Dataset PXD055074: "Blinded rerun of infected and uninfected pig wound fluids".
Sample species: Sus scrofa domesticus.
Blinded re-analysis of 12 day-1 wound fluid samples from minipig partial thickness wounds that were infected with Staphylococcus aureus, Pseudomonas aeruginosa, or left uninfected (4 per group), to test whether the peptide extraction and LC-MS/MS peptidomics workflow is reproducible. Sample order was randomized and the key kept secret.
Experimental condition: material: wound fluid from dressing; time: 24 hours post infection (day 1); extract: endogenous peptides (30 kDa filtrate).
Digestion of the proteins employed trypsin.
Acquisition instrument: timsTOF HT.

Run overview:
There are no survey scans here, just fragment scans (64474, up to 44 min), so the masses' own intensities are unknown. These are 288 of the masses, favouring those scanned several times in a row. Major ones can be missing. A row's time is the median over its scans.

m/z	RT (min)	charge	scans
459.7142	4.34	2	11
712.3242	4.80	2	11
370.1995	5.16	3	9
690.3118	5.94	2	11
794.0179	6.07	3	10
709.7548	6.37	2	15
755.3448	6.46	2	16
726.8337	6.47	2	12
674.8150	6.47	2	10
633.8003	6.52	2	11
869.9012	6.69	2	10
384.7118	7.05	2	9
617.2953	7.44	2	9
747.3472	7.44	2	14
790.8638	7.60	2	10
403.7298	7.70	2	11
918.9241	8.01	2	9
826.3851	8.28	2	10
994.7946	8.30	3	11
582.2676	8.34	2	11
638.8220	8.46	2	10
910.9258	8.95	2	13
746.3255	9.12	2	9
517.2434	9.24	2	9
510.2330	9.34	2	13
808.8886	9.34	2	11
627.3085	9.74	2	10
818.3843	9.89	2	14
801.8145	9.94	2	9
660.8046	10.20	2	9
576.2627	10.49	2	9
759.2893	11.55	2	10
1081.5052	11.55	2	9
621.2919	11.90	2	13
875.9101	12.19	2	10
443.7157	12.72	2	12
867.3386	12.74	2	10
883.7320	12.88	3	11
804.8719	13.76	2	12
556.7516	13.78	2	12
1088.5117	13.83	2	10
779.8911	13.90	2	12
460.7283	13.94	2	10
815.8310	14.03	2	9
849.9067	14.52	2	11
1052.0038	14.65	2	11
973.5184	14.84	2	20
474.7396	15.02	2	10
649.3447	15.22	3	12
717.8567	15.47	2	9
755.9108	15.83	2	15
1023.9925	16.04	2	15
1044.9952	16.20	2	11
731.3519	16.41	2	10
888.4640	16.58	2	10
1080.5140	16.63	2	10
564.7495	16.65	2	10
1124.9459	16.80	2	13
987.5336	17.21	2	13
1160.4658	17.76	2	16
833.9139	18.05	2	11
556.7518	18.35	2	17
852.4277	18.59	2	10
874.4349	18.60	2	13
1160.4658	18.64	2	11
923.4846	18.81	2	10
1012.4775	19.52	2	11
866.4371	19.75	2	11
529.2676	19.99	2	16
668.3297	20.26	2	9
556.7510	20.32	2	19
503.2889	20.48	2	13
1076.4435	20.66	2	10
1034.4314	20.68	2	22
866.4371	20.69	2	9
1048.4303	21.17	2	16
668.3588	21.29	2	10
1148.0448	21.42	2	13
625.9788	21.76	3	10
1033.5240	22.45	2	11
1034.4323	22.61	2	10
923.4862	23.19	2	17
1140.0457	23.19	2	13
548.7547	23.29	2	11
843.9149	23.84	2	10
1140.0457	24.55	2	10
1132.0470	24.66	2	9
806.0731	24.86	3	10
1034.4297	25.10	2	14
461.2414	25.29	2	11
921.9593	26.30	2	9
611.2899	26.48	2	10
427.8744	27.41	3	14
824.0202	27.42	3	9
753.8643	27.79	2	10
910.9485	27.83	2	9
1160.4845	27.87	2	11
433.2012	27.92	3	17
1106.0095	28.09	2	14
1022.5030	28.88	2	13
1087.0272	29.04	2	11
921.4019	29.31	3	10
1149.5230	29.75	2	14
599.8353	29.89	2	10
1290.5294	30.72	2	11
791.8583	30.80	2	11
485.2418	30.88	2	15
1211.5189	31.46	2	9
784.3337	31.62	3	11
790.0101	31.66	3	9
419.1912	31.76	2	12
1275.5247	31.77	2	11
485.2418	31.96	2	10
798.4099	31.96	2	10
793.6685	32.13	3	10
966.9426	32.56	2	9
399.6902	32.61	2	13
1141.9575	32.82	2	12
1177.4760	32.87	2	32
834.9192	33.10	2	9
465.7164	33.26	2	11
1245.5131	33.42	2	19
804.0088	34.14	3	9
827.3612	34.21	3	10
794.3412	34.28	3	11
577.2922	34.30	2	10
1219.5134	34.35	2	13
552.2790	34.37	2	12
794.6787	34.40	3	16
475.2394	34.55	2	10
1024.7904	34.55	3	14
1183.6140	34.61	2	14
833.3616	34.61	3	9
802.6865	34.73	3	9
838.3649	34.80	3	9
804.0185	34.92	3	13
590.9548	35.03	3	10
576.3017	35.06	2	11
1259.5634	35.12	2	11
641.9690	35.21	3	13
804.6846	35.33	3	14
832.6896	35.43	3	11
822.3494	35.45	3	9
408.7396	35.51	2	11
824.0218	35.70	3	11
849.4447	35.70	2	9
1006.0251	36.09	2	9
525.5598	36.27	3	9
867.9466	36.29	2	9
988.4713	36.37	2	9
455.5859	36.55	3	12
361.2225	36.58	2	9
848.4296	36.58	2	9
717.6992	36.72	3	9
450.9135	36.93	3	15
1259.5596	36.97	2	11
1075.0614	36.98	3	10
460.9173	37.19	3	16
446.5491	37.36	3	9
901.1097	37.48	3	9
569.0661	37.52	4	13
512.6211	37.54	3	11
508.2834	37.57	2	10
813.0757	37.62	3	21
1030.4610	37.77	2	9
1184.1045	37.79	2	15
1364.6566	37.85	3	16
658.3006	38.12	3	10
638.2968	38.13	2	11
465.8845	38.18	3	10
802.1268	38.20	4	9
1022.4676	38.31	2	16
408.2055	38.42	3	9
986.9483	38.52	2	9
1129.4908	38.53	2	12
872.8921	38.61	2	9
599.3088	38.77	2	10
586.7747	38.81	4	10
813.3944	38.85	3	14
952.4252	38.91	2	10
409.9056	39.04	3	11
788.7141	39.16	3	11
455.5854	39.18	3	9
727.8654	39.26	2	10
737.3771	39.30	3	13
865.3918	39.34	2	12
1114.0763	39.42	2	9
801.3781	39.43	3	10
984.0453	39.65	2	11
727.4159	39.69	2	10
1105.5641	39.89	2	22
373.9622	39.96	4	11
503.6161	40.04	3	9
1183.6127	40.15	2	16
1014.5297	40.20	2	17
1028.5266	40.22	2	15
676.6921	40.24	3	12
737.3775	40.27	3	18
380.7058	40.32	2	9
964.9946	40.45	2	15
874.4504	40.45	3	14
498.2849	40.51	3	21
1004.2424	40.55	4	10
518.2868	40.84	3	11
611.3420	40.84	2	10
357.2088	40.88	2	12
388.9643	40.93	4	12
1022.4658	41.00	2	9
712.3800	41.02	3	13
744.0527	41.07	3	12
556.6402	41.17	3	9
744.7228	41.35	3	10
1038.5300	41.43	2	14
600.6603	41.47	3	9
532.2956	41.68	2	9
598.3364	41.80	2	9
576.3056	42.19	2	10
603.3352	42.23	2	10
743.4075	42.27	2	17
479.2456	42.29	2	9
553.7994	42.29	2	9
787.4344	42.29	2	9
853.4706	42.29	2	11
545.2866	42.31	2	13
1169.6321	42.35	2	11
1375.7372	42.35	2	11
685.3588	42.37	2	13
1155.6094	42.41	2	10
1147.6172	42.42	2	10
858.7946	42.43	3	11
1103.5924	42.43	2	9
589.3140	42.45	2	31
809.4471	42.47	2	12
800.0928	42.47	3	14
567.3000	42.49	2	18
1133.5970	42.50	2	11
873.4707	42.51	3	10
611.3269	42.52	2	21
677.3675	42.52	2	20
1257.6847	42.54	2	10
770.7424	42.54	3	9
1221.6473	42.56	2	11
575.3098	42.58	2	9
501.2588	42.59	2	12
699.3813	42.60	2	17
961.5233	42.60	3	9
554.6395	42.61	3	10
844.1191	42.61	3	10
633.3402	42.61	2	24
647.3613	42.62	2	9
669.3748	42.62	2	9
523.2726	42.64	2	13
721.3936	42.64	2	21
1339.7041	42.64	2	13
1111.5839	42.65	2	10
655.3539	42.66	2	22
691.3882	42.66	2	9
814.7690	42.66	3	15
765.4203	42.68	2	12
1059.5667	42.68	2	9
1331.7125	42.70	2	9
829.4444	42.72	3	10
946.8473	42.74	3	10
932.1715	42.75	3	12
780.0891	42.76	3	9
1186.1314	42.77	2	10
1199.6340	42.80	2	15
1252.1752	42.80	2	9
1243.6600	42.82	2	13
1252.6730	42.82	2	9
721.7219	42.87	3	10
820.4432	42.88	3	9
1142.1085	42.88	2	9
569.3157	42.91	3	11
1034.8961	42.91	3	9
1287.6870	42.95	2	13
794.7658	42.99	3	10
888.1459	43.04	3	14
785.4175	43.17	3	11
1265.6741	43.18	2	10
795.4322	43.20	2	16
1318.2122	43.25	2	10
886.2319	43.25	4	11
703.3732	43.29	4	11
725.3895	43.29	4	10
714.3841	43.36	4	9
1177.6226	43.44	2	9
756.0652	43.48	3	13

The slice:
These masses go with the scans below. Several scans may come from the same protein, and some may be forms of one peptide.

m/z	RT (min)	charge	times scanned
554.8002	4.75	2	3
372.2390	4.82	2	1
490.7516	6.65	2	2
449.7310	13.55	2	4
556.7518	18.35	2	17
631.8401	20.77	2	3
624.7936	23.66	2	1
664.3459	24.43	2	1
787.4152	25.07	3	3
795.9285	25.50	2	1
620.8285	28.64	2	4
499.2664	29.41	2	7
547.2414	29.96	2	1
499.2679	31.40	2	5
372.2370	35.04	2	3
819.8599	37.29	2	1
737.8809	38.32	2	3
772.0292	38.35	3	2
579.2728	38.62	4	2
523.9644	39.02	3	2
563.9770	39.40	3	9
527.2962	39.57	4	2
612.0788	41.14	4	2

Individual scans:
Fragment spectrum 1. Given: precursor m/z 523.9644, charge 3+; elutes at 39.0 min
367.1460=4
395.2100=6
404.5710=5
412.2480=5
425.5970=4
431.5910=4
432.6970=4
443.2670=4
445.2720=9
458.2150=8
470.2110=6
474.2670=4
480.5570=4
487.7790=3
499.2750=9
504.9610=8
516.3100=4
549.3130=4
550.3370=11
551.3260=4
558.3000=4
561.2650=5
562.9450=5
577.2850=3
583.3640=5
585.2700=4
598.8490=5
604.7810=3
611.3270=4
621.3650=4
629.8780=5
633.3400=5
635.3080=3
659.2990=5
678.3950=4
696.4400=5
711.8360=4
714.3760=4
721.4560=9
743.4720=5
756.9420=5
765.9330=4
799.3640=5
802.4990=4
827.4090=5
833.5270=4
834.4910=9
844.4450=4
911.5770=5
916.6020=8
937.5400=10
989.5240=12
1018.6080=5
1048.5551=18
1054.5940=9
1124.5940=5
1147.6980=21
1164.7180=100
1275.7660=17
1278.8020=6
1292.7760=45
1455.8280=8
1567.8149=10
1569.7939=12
Proposed peptide: GGYQPRPAKVAIGQK (almost certain)
Ion assignments: 445.2720 = y4 | 499.2750 = y5-NH3 | 504.9610 = y14³⁺ | 516.3100 = y5 | 611.3270 = b12-NH3²⁺ | 743.4720 = y7 | 756.9420 = y14²⁺ | 827.4090 = b8 | 911.5770 = y9 | 1054.5940 = b10 | 1147.6980 = y11-NH3 | 1164.7180 = y11 | 1275.7660 = y12-NH3 | 1292.7760 = y12 | 1455.8280 = y13

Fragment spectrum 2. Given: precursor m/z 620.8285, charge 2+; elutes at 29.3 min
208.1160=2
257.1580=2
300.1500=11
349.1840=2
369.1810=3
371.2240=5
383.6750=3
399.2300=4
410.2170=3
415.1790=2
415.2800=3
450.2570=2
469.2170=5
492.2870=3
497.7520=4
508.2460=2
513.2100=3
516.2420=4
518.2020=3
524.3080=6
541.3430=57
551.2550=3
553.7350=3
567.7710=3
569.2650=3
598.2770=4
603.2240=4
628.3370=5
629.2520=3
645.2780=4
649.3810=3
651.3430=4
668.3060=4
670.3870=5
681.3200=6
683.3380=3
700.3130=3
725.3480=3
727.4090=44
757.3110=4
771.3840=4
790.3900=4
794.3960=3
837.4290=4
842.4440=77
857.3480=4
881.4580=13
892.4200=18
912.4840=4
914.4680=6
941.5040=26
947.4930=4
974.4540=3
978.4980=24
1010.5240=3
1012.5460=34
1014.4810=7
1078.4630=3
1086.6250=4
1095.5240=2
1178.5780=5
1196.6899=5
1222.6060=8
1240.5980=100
Proposed peptide: DIAVDGEPLGRV (almost certain)
Ion assignments: 257.1580 = y2-NH3 | 300.1500 = b3 | 399.2300 = b4 | 541.3430 = y5 | 670.3870 = y6 | 700.3130 = b7 | 727.4090 = y7 | 842.4440 = y8 | 941.5040 = y9 | 1012.5460 = y10

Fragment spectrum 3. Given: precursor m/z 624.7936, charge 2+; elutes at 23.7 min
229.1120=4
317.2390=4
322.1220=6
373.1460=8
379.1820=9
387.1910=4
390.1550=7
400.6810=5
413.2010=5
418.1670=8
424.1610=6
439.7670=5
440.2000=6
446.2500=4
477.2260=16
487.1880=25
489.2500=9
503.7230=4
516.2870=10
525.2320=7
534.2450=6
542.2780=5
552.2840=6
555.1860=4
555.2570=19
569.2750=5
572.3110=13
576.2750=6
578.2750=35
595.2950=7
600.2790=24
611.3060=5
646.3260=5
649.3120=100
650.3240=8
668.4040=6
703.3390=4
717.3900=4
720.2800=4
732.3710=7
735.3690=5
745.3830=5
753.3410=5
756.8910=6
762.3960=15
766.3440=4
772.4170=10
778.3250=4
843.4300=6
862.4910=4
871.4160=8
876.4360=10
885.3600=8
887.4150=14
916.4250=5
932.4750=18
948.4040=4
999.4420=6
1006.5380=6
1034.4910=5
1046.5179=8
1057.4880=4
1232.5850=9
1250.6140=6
Proposed peptide: [-17.0265]-QGFGNIATSADGK (almost certain)
Ion assignments: 373.1460 = b4 | 477.2260 = y5 | 487.1880 = b5 | 569.2750 = y12²⁺ | 578.2750 = y6 | 600.2790 = b6 | 649.3120 = y7 | 762.3960 = y8 | 876.4360 = y9 | 916.4250 = y10-NH3

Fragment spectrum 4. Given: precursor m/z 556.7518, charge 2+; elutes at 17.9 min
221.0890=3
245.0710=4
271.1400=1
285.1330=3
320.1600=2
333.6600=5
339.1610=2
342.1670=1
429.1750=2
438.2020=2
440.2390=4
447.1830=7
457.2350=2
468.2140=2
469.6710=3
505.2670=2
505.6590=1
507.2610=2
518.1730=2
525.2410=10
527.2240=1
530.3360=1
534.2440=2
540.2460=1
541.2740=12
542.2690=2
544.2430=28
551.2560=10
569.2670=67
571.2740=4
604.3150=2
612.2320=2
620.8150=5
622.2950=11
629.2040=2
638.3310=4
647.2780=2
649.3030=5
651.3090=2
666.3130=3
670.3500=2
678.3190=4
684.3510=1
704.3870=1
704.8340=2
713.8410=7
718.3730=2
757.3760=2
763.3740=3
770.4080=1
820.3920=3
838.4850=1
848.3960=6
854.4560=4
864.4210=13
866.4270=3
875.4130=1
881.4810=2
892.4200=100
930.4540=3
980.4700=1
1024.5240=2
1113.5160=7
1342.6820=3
Proposed peptide: unidentified

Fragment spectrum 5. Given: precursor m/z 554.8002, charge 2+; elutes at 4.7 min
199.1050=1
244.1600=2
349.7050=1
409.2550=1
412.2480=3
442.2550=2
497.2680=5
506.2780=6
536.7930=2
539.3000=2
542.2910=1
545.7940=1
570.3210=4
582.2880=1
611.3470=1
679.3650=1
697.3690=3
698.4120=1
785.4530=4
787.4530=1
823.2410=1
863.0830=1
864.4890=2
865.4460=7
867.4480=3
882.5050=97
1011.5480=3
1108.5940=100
Proposed peptide: PEPSKSAPAPK (almost certain)
Ion assignments: 199.1050 = a2 | 412.2480 = y4 | 497.2680 = y10-H2O²⁺ | 506.2780 = y10²⁺ | 545.7940 = parent-H2O²⁺ | 570.3210 = y6 | 698.4120 = y7 | 785.4530 = y8 | 864.4890 = y9-H2O | 865.4460 = b9 | 882.5050 = y9 | 1011.5480 = y10 | 1108.5940 = parent

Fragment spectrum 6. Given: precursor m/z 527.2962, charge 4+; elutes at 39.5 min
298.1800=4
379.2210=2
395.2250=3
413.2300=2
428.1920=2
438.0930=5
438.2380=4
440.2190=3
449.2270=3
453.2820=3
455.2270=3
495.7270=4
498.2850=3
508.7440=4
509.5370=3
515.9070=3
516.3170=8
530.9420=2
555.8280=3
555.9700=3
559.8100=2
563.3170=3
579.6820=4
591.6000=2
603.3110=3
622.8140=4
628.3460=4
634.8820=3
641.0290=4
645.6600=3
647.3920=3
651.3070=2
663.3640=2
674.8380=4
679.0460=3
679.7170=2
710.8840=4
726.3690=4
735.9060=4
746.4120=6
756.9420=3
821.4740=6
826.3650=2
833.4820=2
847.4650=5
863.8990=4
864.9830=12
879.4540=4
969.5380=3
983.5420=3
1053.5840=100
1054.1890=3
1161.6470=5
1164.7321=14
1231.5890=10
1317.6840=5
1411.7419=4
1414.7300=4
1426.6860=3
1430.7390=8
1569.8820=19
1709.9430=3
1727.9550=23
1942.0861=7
Relative to scan 1, the neutral mass is about 536.28 Da heavier. The peaks in common include that scan's y5, y11 and y14²⁺.
Proposed peptide: APPISAGGYQPRPAKVAIGQK (more likely than not)
Ion assignments: 516.3170 = y5 | 679.0460 = y20³⁺ | 746.4120 = b15²⁺ | 756.9420 = y14²⁺ | 969.5380 = y19²⁺ | 1164.7321 = y11 | 1569.8820 = y15 | 1709.9430 = y17-H2O | 1727.9550 = y17 | 1942.0861 = b20-H2O

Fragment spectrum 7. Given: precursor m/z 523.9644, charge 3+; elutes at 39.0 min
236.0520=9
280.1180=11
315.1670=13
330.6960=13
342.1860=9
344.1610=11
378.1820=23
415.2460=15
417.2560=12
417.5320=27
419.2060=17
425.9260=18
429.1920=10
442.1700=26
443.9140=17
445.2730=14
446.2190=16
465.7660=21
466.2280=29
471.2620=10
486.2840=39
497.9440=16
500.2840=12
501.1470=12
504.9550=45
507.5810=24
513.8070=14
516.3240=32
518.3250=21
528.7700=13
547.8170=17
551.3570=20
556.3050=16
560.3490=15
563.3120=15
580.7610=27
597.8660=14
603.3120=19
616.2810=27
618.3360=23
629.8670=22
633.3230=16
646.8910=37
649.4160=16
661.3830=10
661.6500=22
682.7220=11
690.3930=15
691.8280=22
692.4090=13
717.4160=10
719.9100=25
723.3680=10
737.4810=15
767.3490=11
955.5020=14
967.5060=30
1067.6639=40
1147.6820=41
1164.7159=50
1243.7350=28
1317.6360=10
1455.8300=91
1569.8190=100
Same precursor as scan 1 and at about the same time. The peaks in common include that scan's y4, y11, y13 and y14³⁺.
Proposed peptide: GGYQPRPAKVAIGQK (highly likely)
Ion assignments: 315.1670 = y3-NH3 | 445.2730 = y4 | 504.9550 = y14³⁺ | 516.3240 = y5 | 563.3120 = b11²⁺ | 646.8910 = y12²⁺ | 649.4160 = internal PRPAKV | 719.9100 = y13-NH3²⁺ | 955.5020 = b9 | 1067.6639 = y10 | 1147.6820 = y11-NH3 | 1164.7159 = y11 | 1455.8300 = y13

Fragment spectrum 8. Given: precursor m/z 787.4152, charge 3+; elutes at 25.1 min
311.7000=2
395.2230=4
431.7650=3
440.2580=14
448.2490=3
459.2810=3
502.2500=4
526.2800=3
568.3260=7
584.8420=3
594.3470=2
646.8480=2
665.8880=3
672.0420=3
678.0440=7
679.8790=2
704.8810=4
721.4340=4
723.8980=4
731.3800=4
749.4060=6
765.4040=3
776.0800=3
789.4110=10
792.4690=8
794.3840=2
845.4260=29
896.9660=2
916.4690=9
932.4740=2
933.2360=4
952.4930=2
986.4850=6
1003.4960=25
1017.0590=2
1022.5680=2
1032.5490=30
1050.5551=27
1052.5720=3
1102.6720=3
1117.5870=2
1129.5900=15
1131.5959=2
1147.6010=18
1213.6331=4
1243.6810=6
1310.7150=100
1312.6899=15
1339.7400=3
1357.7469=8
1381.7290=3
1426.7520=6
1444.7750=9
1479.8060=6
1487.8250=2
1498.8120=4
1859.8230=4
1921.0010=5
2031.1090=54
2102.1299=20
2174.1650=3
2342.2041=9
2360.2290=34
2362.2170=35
Proposed peptide: EEAPSLRPVAPPISAGGYQPRPA (almost certain)
Ion assignments: 440.2580 = y4 | 502.2500 = y10²⁺ | 568.3260 = y5 | 646.8480 = y13-H2O²⁺ | 731.3800 = y6 | 749.4060 = b15-H2O²⁺ | 765.4040 = b7-H2O | 789.4110 = y16²⁺ | 845.4260 = y8 | 896.9660 = b18²⁺ | 916.4690 = y9 | 952.4930 = b19-NH3²⁺ | 986.4850 = y10-NH3 | 1003.4960 = y10 | 1022.5680 = a10 | 1032.5490 = b10-H2O | 1050.5551 = b10 | 1129.5900 = b11-H2O | 1147.6010 = b11 | 1213.6331 = y12 | 1339.7400 = b13-H2O | 1357.7469 = b13 | 1381.7290 = y14 | 1426.7520 = b14-H2O | 1444.7750 = b14 | 1498.8120 = b15-NH3 | 1921.0010 = b19 | 2031.1090 = y20 | 2102.1299 = y21 | 2174.1650 = b21 | 2360.2290 = parent

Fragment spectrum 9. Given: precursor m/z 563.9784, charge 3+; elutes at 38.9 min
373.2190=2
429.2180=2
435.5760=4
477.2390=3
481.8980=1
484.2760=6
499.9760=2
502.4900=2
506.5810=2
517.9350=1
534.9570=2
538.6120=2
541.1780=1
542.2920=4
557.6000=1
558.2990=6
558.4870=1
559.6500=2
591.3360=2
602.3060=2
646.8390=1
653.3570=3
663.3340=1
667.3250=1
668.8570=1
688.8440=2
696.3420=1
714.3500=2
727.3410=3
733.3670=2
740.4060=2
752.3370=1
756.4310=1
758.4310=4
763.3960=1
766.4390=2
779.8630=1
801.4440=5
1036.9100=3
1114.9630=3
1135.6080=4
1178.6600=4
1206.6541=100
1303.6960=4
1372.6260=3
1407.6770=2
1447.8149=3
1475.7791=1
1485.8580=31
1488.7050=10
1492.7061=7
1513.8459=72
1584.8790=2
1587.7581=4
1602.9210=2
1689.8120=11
Proposed peptide: not identified

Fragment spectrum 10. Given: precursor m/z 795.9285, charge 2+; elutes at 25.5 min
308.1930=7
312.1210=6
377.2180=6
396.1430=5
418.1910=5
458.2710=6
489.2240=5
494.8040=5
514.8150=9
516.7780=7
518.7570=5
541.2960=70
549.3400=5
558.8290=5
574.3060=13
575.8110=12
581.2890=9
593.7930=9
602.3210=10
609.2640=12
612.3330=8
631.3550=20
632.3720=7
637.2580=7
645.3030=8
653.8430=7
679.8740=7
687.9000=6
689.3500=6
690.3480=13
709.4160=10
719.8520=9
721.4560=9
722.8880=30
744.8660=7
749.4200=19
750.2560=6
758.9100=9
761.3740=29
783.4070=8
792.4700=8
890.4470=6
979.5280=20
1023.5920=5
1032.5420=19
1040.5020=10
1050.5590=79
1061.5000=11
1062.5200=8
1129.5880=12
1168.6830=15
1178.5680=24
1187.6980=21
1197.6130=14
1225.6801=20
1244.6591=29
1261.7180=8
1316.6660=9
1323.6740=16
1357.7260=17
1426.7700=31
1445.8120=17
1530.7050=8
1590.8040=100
Relative to scan 8, this peptide measures about 769.38 Da lighter. Recurring here: scan 8's b10 and b13. Moved by the same mass: that scan's y14 to 612.3330 (y7 here), y20 to 1261.7180 (y13 here).
Proposed peptide: EEAPSLRPVAPPISAG (almost certain)
Ion assignments: 308.1930 = internal PPI | 312.1210 = b3-H2O | 516.7780 = b10-H2O²⁺ | 541.2960 = y6 | 574.3060 = b11²⁺ | 612.3330 = y7 | 631.3550 = y13²⁺ | 722.8880 = b14²⁺ | 749.4200 = b15-H2O²⁺ | 783.4070 = b7 | 979.5280 = b9 | 1032.5420 = b10-H2O | 1050.5590 = b10 | 1129.5880 = b11-H2O | 1244.6591 = b12 | 1261.7180 = y13 | 1357.7260 = b13 | 1426.7700 = b14-H2O

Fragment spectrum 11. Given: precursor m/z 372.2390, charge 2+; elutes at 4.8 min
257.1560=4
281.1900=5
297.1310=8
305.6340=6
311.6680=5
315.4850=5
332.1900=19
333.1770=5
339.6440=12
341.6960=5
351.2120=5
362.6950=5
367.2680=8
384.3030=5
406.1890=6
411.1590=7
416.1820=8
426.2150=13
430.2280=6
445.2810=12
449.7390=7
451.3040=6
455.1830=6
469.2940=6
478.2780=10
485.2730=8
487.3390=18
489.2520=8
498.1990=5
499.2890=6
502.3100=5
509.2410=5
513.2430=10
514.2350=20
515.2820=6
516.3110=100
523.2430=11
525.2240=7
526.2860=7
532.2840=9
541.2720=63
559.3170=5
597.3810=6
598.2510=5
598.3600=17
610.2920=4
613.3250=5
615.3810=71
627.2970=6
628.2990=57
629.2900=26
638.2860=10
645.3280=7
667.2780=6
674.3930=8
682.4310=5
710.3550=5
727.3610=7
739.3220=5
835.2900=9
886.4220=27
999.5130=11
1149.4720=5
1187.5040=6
Proposed peptide: KVAIGQK (almost certain)
Ion assignments: 332.1900 = y3 | 445.2810 = y4 | 451.3040 = b5-H2O | 499.2890 = y5-NH3 | 516.3110 = y5 | 597.3810 = b6 | 598.3600 = y6-NH3 | 615.3810 = y6

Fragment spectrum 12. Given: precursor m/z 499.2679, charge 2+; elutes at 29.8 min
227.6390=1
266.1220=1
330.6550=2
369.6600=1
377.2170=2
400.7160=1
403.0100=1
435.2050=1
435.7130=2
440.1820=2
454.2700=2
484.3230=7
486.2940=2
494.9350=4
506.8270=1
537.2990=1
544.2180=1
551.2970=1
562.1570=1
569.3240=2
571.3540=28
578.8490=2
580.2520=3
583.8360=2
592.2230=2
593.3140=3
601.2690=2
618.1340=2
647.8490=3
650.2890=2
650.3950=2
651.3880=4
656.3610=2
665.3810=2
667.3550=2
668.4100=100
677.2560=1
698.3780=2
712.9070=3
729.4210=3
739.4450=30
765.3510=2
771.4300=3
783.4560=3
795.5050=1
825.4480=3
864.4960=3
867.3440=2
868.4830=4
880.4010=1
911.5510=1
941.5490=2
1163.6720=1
Proposed peptide: EEAPSLRPV (almost certain)
Ion assignments: 484.3230 = y4 | 571.3540 = y5 | 650.3950 = y6-H2O | 668.4100 = y6 | 739.4450 = y7 | 868.4830 = y8

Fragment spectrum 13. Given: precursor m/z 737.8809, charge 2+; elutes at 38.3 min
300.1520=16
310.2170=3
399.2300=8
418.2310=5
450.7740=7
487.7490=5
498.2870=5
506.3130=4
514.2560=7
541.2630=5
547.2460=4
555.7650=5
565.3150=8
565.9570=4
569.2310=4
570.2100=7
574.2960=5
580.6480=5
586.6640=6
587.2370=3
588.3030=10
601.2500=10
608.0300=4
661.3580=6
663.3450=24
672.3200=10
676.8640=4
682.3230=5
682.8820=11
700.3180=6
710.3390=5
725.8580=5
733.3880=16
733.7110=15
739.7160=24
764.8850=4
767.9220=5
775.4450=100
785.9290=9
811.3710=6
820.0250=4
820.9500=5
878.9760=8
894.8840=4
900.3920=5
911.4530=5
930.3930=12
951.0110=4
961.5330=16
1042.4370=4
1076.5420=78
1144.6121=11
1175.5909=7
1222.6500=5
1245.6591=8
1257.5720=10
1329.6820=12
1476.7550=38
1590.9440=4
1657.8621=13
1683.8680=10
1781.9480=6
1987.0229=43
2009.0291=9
Compared with scan 2, the neutral mass is about 234.10 Da heavier. Recurring here: scan 2's b3, b4 and b7. Shifted by that mass: that scan's y5 to 775.4450 (y7 here), y8 to 1076.5420 (y10 here), y9 to 1175.5909 (y11 here).
Proposed peptide: DIAVDGEPLGRVSF (more likely than not)
Ion assignments: 300.1520 = b3 | 399.2300 = b4 | 514.2560 = b5 | 565.3150 = y5 | 588.3030 = y11²⁺ | 661.3580 = y6-NH3 | 672.3200 = a7 | 700.3180 = b7 | 775.4450 = y7 | 1076.5420 = y10 | 1175.5909 = y11 | 1222.6500 = b12

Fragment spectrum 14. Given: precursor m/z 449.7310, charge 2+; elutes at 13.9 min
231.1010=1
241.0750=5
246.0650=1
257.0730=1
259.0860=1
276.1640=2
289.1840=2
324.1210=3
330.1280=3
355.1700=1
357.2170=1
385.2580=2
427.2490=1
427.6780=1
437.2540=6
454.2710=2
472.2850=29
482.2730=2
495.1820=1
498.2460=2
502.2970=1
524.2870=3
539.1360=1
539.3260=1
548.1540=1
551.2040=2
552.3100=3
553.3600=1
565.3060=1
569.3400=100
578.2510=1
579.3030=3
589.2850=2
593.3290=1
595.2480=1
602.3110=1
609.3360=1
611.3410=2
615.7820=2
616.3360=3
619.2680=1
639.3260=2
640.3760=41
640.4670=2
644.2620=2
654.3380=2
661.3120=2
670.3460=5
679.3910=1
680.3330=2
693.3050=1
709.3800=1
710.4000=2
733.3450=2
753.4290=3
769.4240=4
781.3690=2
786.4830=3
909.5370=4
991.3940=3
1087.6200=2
Compared with scan 12, this peptide measures about 99.07 Da lighter. Moved by the same mass: scan 12's y4 to 385.2580 (y3 here), y5 to 472.2850 (y4 here), y6 to 569.3400 (y5 here), y7 to 640.3760 (y6 here), y8 to 769.4240 (y7 here).
Proposed peptide: EEAPSLRP (almost certain)
Ion assignments: 231.1010 = a2 | 276.1640 = y5-H2O²⁺ | 330.1280 = b3 | 385.2580 = y3 | 454.2710 = y4-H2O | 472.2850 = y4 | 552.3100 = y5-NH3 | 569.3400 = y5 | 640.3760 = y6 | 769.4240 = y7

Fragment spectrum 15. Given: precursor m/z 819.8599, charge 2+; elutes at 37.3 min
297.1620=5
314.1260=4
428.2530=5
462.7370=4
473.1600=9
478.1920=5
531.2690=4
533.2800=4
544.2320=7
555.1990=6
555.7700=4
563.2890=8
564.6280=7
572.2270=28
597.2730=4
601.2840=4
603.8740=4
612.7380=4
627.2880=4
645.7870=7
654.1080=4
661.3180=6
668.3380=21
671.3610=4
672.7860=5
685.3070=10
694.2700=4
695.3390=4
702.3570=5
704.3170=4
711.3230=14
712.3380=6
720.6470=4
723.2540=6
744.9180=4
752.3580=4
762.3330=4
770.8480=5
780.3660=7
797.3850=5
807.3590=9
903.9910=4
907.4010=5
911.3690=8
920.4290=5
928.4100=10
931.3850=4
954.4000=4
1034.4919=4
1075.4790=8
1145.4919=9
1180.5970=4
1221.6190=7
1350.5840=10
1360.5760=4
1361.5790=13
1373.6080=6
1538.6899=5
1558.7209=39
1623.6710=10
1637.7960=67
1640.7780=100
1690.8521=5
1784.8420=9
Proposed peptide: DNENVINEFSSELE (more likely than not)
Ion assignments: 473.1600 = b4 | 544.2320 = a5 | 555.1990 = b5-NH3 | 572.2270 = b5 | 685.3070 = b6 | 711.3230 = y6 | 911.3690 = b8-NH3 | 928.4100 = b8 | 954.4000 = y8 | 1075.4790 = b9 | 1145.4919 = b10-NH3 | 1360.5760 = b12-H2O

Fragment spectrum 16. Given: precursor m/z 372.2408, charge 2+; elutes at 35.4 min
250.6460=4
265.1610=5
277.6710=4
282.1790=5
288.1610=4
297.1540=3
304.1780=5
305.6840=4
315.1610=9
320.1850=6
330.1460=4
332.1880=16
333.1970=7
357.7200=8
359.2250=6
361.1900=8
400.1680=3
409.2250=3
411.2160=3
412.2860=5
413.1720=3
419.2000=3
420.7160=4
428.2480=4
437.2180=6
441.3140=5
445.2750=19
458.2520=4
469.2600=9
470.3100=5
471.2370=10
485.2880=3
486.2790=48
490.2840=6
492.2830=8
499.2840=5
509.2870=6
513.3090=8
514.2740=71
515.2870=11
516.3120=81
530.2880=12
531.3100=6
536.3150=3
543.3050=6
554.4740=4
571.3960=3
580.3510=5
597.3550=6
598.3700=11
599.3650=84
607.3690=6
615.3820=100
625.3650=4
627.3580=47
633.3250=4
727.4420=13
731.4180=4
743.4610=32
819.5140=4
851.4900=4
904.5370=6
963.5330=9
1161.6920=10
Same precursor as scan 11, but 31 min later. Recurring here: that scan's y3, y4, y5 and y6.
Proposed peptide: KVAIGQK (highly likely)
Ion assignments: 282.1790 = b3-NH3 | 315.1610 = y3-NH3 | 332.1880 = y3 | 412.2860 = b4 | 428.2480 = y4-NH3 | 445.2750 = y4 | 499.2840 = y5-NH3 | 516.3120 = y5 | 580.3510 = b6-NH3 | 615.3820 = y6

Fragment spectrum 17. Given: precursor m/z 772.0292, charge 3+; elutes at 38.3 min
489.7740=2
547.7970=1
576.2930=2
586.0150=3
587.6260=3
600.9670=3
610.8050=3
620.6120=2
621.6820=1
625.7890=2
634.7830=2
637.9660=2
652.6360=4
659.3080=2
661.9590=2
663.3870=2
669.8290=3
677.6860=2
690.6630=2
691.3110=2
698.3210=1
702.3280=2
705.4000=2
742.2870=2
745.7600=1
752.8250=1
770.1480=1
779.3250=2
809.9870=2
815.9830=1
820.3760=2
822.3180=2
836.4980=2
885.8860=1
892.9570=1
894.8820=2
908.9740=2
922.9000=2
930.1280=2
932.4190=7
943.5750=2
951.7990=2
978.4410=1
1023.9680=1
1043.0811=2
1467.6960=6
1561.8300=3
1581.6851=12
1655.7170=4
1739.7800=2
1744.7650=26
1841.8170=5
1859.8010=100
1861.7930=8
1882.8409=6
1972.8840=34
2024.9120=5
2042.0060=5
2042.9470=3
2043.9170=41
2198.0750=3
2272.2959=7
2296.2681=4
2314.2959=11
Proposed peptide: unassigned

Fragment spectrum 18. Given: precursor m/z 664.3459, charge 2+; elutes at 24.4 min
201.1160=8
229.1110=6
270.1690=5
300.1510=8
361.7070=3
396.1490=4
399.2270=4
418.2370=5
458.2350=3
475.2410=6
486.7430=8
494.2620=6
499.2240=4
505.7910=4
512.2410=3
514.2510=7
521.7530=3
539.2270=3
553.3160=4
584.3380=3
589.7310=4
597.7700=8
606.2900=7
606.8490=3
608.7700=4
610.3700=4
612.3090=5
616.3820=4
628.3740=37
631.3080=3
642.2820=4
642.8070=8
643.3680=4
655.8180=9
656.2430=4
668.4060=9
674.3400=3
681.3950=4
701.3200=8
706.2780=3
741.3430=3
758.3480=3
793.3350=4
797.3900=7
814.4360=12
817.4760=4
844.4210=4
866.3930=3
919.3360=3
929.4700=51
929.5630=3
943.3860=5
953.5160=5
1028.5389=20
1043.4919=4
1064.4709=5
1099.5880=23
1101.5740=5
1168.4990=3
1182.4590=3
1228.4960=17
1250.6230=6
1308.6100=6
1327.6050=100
Relative to scan 2, the neutral mass is about 87.03 Da heavier. The peaks in common include scan 2's b3 and b4. Moved by the same mass: that scan's y5 to 628.3740 (y6 here), y7 to 814.4360 (y8 here), y8 to 929.4700 (y9 here), y9 to 1028.5389 (y10 here), y10 to 1099.5880 (y11 here).
Proposed peptide: DIAVDGEPLGRVS (almost certain)
Ion assignments: 300.1510 = b3 | 399.2270 = b4 | 418.2370 = y4 | 514.2510 = b5 | 610.3700 = y6-H2O | 628.3740 = y6 | 814.4360 = y8 | 929.4700 = y9 | 1028.5389 = y10 | 1099.5880 = y11

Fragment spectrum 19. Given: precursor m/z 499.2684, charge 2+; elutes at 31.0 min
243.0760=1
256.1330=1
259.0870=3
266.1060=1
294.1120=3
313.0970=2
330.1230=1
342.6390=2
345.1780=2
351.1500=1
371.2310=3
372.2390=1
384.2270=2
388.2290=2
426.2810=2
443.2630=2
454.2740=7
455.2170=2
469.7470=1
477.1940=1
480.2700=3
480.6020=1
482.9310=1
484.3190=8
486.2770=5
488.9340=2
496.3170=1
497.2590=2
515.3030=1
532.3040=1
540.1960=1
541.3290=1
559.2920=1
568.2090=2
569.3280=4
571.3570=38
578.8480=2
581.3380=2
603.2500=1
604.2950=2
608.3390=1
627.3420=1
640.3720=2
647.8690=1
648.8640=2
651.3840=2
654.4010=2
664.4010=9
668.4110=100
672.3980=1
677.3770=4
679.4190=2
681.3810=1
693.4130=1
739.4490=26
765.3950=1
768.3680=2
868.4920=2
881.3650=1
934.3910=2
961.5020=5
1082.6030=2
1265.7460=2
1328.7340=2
Same precursor as scan 12. Recurring here: scan 12's y4, y5, y6, y7 and y8.
Proposed peptide: EEAPSLRPV (almost certain)
Ion assignments: 484.3190 = y4 | 571.3570 = y5 | 651.3840 = y6-NH3 | 668.4110 = y6 | 739.4490 = y7 | 765.3950 = b7-H2O | 868.4920 = y8

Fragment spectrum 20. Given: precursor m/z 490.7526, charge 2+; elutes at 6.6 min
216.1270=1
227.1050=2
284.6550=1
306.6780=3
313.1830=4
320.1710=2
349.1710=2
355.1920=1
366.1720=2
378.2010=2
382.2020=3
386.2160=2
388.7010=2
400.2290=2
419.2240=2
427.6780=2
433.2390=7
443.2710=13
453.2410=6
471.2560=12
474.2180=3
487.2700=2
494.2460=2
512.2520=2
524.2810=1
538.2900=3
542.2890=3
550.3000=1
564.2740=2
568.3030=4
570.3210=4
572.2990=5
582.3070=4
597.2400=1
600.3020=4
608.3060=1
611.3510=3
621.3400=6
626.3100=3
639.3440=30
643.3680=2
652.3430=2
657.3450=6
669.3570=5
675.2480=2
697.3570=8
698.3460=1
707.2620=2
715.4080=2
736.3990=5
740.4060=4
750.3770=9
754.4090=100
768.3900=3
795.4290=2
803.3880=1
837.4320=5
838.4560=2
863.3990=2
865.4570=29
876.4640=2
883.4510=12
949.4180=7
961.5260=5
Against scan 5, the neutral mass is about 128.10 Da lighter. Recurring here: scan 5's b9. Shifted by that mass: that scan's y7 to 570.3210 (y6 here), y8 to 657.3450 (y7 here), y9 to 754.4090 (y8 here), y10 to 883.4510 (y9 here).
Proposed peptide: PEPSKSAPAP (almost certain)
Ion assignments: 227.1050 = b2 | 320.1710 = y7-H2O²⁺ | 355.1920 = y4 | 388.7010 = b8-H2O²⁺ | 471.2560 = internal PSKSA | 570.3210 = y6 | 608.3060 = b6-H2O | 626.3100 = b6 | 639.3440 = y7-H2O | 657.3450 = y7 | 669.3570 = a7 | 697.3570 = b7 | 736.3990 = y8-H2O | 754.4090 = y8 | 865.4570 = b9 | 883.4510 = y9

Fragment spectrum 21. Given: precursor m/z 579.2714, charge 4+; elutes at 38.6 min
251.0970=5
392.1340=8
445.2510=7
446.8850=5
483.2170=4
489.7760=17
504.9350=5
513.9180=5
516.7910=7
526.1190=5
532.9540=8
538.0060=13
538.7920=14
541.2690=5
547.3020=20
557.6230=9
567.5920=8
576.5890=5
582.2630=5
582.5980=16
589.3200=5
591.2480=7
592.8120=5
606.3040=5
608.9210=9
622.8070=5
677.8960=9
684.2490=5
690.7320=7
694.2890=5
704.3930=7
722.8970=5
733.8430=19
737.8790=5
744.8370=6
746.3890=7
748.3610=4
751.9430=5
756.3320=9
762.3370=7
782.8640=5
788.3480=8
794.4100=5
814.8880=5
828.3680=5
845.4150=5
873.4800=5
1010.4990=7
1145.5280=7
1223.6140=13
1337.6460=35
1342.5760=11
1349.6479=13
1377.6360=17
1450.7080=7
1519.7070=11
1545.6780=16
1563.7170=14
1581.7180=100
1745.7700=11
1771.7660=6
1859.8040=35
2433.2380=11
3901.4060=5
Proposed peptide: AQAAIDYDEDEDGRPKVHVDA (highly likely)
Ion assignments: 489.7760 = y9²⁺ | 582.2630 = y15³⁺ | 733.8430 = y13²⁺ | 1337.6460 = y12 | 1563.7170 = y14-H2O | 1581.7180 = y14 | 1859.8040 = y16

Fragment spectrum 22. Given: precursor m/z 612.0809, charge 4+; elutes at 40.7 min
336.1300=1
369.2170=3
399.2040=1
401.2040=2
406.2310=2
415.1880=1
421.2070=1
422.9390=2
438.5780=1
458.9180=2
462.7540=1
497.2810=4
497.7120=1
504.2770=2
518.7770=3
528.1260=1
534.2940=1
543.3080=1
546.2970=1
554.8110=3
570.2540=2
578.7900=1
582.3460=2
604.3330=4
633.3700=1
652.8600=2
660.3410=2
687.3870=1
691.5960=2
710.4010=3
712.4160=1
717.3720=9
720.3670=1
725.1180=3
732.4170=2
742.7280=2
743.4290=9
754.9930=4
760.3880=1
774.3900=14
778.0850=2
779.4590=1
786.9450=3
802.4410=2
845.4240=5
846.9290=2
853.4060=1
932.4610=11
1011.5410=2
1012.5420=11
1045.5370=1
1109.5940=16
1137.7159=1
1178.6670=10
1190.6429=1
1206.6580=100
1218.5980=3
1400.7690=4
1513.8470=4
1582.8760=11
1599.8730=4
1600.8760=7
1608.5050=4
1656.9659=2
Proposed peptide: REEAPSLRPVAPPISAGGYQPRP (highly likely)
Ion assignments: 415.1880 = b3 | 497.2810 = y4 | 518.7770 = b9²⁺ | 534.2940 = b15³⁺ | 660.3410 = y5 | 717.3720 = y6 | 774.3900 = y7 | 845.4240 = y8 | 932.4610 = y9 | 1045.5370 = y10 | 1178.6670 = a11 | 1206.6580 = b11 | 1400.7690 = b13 | 1513.8470 = b14 | 1582.8760 = b15-H2O | 1600.8760 = b15

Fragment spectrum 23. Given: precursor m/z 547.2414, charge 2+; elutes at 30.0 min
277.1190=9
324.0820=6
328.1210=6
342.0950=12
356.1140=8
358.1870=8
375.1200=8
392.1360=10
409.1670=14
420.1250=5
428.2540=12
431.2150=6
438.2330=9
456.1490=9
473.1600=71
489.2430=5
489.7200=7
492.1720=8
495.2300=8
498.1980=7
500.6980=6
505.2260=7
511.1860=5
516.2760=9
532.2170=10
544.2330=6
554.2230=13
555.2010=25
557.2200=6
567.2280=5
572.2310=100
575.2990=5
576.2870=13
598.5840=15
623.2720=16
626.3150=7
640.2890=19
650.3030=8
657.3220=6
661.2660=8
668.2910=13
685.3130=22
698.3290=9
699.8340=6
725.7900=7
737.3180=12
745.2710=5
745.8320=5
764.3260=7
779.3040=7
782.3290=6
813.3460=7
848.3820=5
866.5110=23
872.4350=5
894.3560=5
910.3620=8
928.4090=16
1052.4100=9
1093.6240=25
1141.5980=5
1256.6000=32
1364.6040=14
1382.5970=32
Proposed peptide: DNENVINEF (highly likely)
Ion assignments: 277.1190 = y2-H2O | 342.0950 = b3-NH3 | 409.1670 = y3 | 473.1600 = b4 | 505.2260 = y4-NH3 | 544.2330 = a5 | 554.2230 = b5-H2O | 555.2010 = b5-NH3 | 572.2310 = b5 | 657.3220 = a6 | 668.2910 = b6-NH3 | 685.3130 = b6 | 782.3290 = b7-NH3 | 928.4090 = b8

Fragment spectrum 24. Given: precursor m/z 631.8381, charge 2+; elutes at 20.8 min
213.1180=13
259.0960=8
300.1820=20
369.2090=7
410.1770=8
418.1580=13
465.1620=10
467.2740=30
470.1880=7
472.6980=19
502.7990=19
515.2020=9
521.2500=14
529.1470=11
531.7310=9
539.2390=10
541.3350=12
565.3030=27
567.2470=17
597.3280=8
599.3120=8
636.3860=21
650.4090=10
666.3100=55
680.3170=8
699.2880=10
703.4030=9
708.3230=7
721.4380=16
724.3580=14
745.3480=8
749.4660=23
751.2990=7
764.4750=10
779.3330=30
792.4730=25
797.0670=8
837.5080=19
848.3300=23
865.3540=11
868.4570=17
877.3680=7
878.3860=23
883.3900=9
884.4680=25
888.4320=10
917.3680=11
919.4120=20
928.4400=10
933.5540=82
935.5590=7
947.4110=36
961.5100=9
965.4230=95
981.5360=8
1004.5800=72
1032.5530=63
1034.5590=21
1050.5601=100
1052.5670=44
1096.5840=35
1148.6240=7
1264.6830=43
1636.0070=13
Relative to scan 19, the neutral mass is about 265.14 Da heavier. Shifted by that mass: scan 19's y4 to 749.4660 (y7 here), y6 to 933.5540 (y9 here), y7 to 1004.5800 (y10 here).
Proposed peptide: EEAPSLRPVAPP (more likely than not)
Ion assignments: 259.0960 = b2 | 467.2740 = y9²⁺ | 502.7990 = y10²⁺ | 565.3030 = b11-H2O²⁺ | 636.3860 = y6 | 749.4660 = y7 | 933.5540 = y9 | 961.5100 = b9-H2O | 1004.5800 = y10 | 1032.5530 = b10-H2O | 1050.5601 = b10

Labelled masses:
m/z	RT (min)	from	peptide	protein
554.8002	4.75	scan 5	PEPSKSAPAPK	Histone H2B (A0A480RS85)
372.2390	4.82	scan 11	KVAIGQK	Fibrinogen beta chain (A0A8D0Z5X4)
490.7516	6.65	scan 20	PEPSKSAPAP	Histone H2B (A0A480RS85)
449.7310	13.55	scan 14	EEAPSLRP	Fibrinogen beta chain (A0A8D0Z5X4)
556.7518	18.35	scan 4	unlabelled	-
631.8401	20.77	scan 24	EEAPSLRPVAPP (uncertain)	Fibrinogen beta chain (A0A8D0Z5X4), if the peptide is right
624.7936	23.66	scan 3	[-17.0265]-QGFGNIATSADGK	Fibrinogen beta chain (A0A8D0Z5X4)
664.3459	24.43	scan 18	DIAVDGEPLGRVS	PPIA
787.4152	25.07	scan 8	EEAPSLRPVAPPISAGGYQPRPA	Fibrinogen beta chain (A0A8D0Z5X4)
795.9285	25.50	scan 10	EEAPSLRPVAPPISAG	Fibrinogen beta chain (A0A8D0Z5X4)
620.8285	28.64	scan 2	DIAVDGEPLGRV	PPIA
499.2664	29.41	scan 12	EEAPSLRPV	Fibrinogen beta chain (A0A8D0Z5X4)
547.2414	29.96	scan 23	DNENVINEF	Fibrinogen beta chain (A0A8D0Z5X4)
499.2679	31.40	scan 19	EEAPSLRPV	Fibrinogen beta chain (A0A8D0Z5X4)
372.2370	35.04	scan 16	KVAIGQK	Fibrinogen beta chain (A0A8D0Z5X4)
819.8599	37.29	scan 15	DNENVINEFSSELE (uncertain)	Fibrinogen beta chain (A0A8D0Z5X4), if the peptide is right
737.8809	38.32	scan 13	DIAVDGEPLGRVSF (uncertain)	PPIA, if the peptide is right
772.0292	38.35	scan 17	unlabelled	-
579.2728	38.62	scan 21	AQAAIDYDEDEDGRPKVHVDA	Fibrinogen beta chain (A0A8D0Z5X4)
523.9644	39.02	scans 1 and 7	GGYQPRPAKVAIGQK	Fibrinogen beta chain (A0A8D0Z5X4)
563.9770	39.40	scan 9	unlabelled	-
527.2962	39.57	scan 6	APPISAGGYQPRPAKVAIGQK (uncertain)	Fibrinogen beta chain (A0A8D0Z5X4), if the peptide is right
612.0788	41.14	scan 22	REEAPSLRPVAPPISAGGYQPRP	Fibrinogen beta chain (A0A8D0Z5X4)

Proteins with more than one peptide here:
- Scans 1, 3, 7, 8, 10, 11, 12, 14, 16, 19, 21, 22 and 23: 10 peptides of Fibrinogen beta chain (A0A8D0Z5X4). These scans cover residues 27-47, 57-87, 168-176 and 305-317 of its 534 residues. Scans 6, 15 and 24 may belong here too.
- Scans 2 and 18: 2 peptides of Peptidyl-prolyl cis-trans isomerase A (PPIA, P62936). These scans cover residues 9-21 of its 164 residues. Scan 13 may belong here too.
- Scans 5 and 20: 2 peptides of Histone H2B (A0A480RS85). These scans cover residues 2-12 of its 126 residues.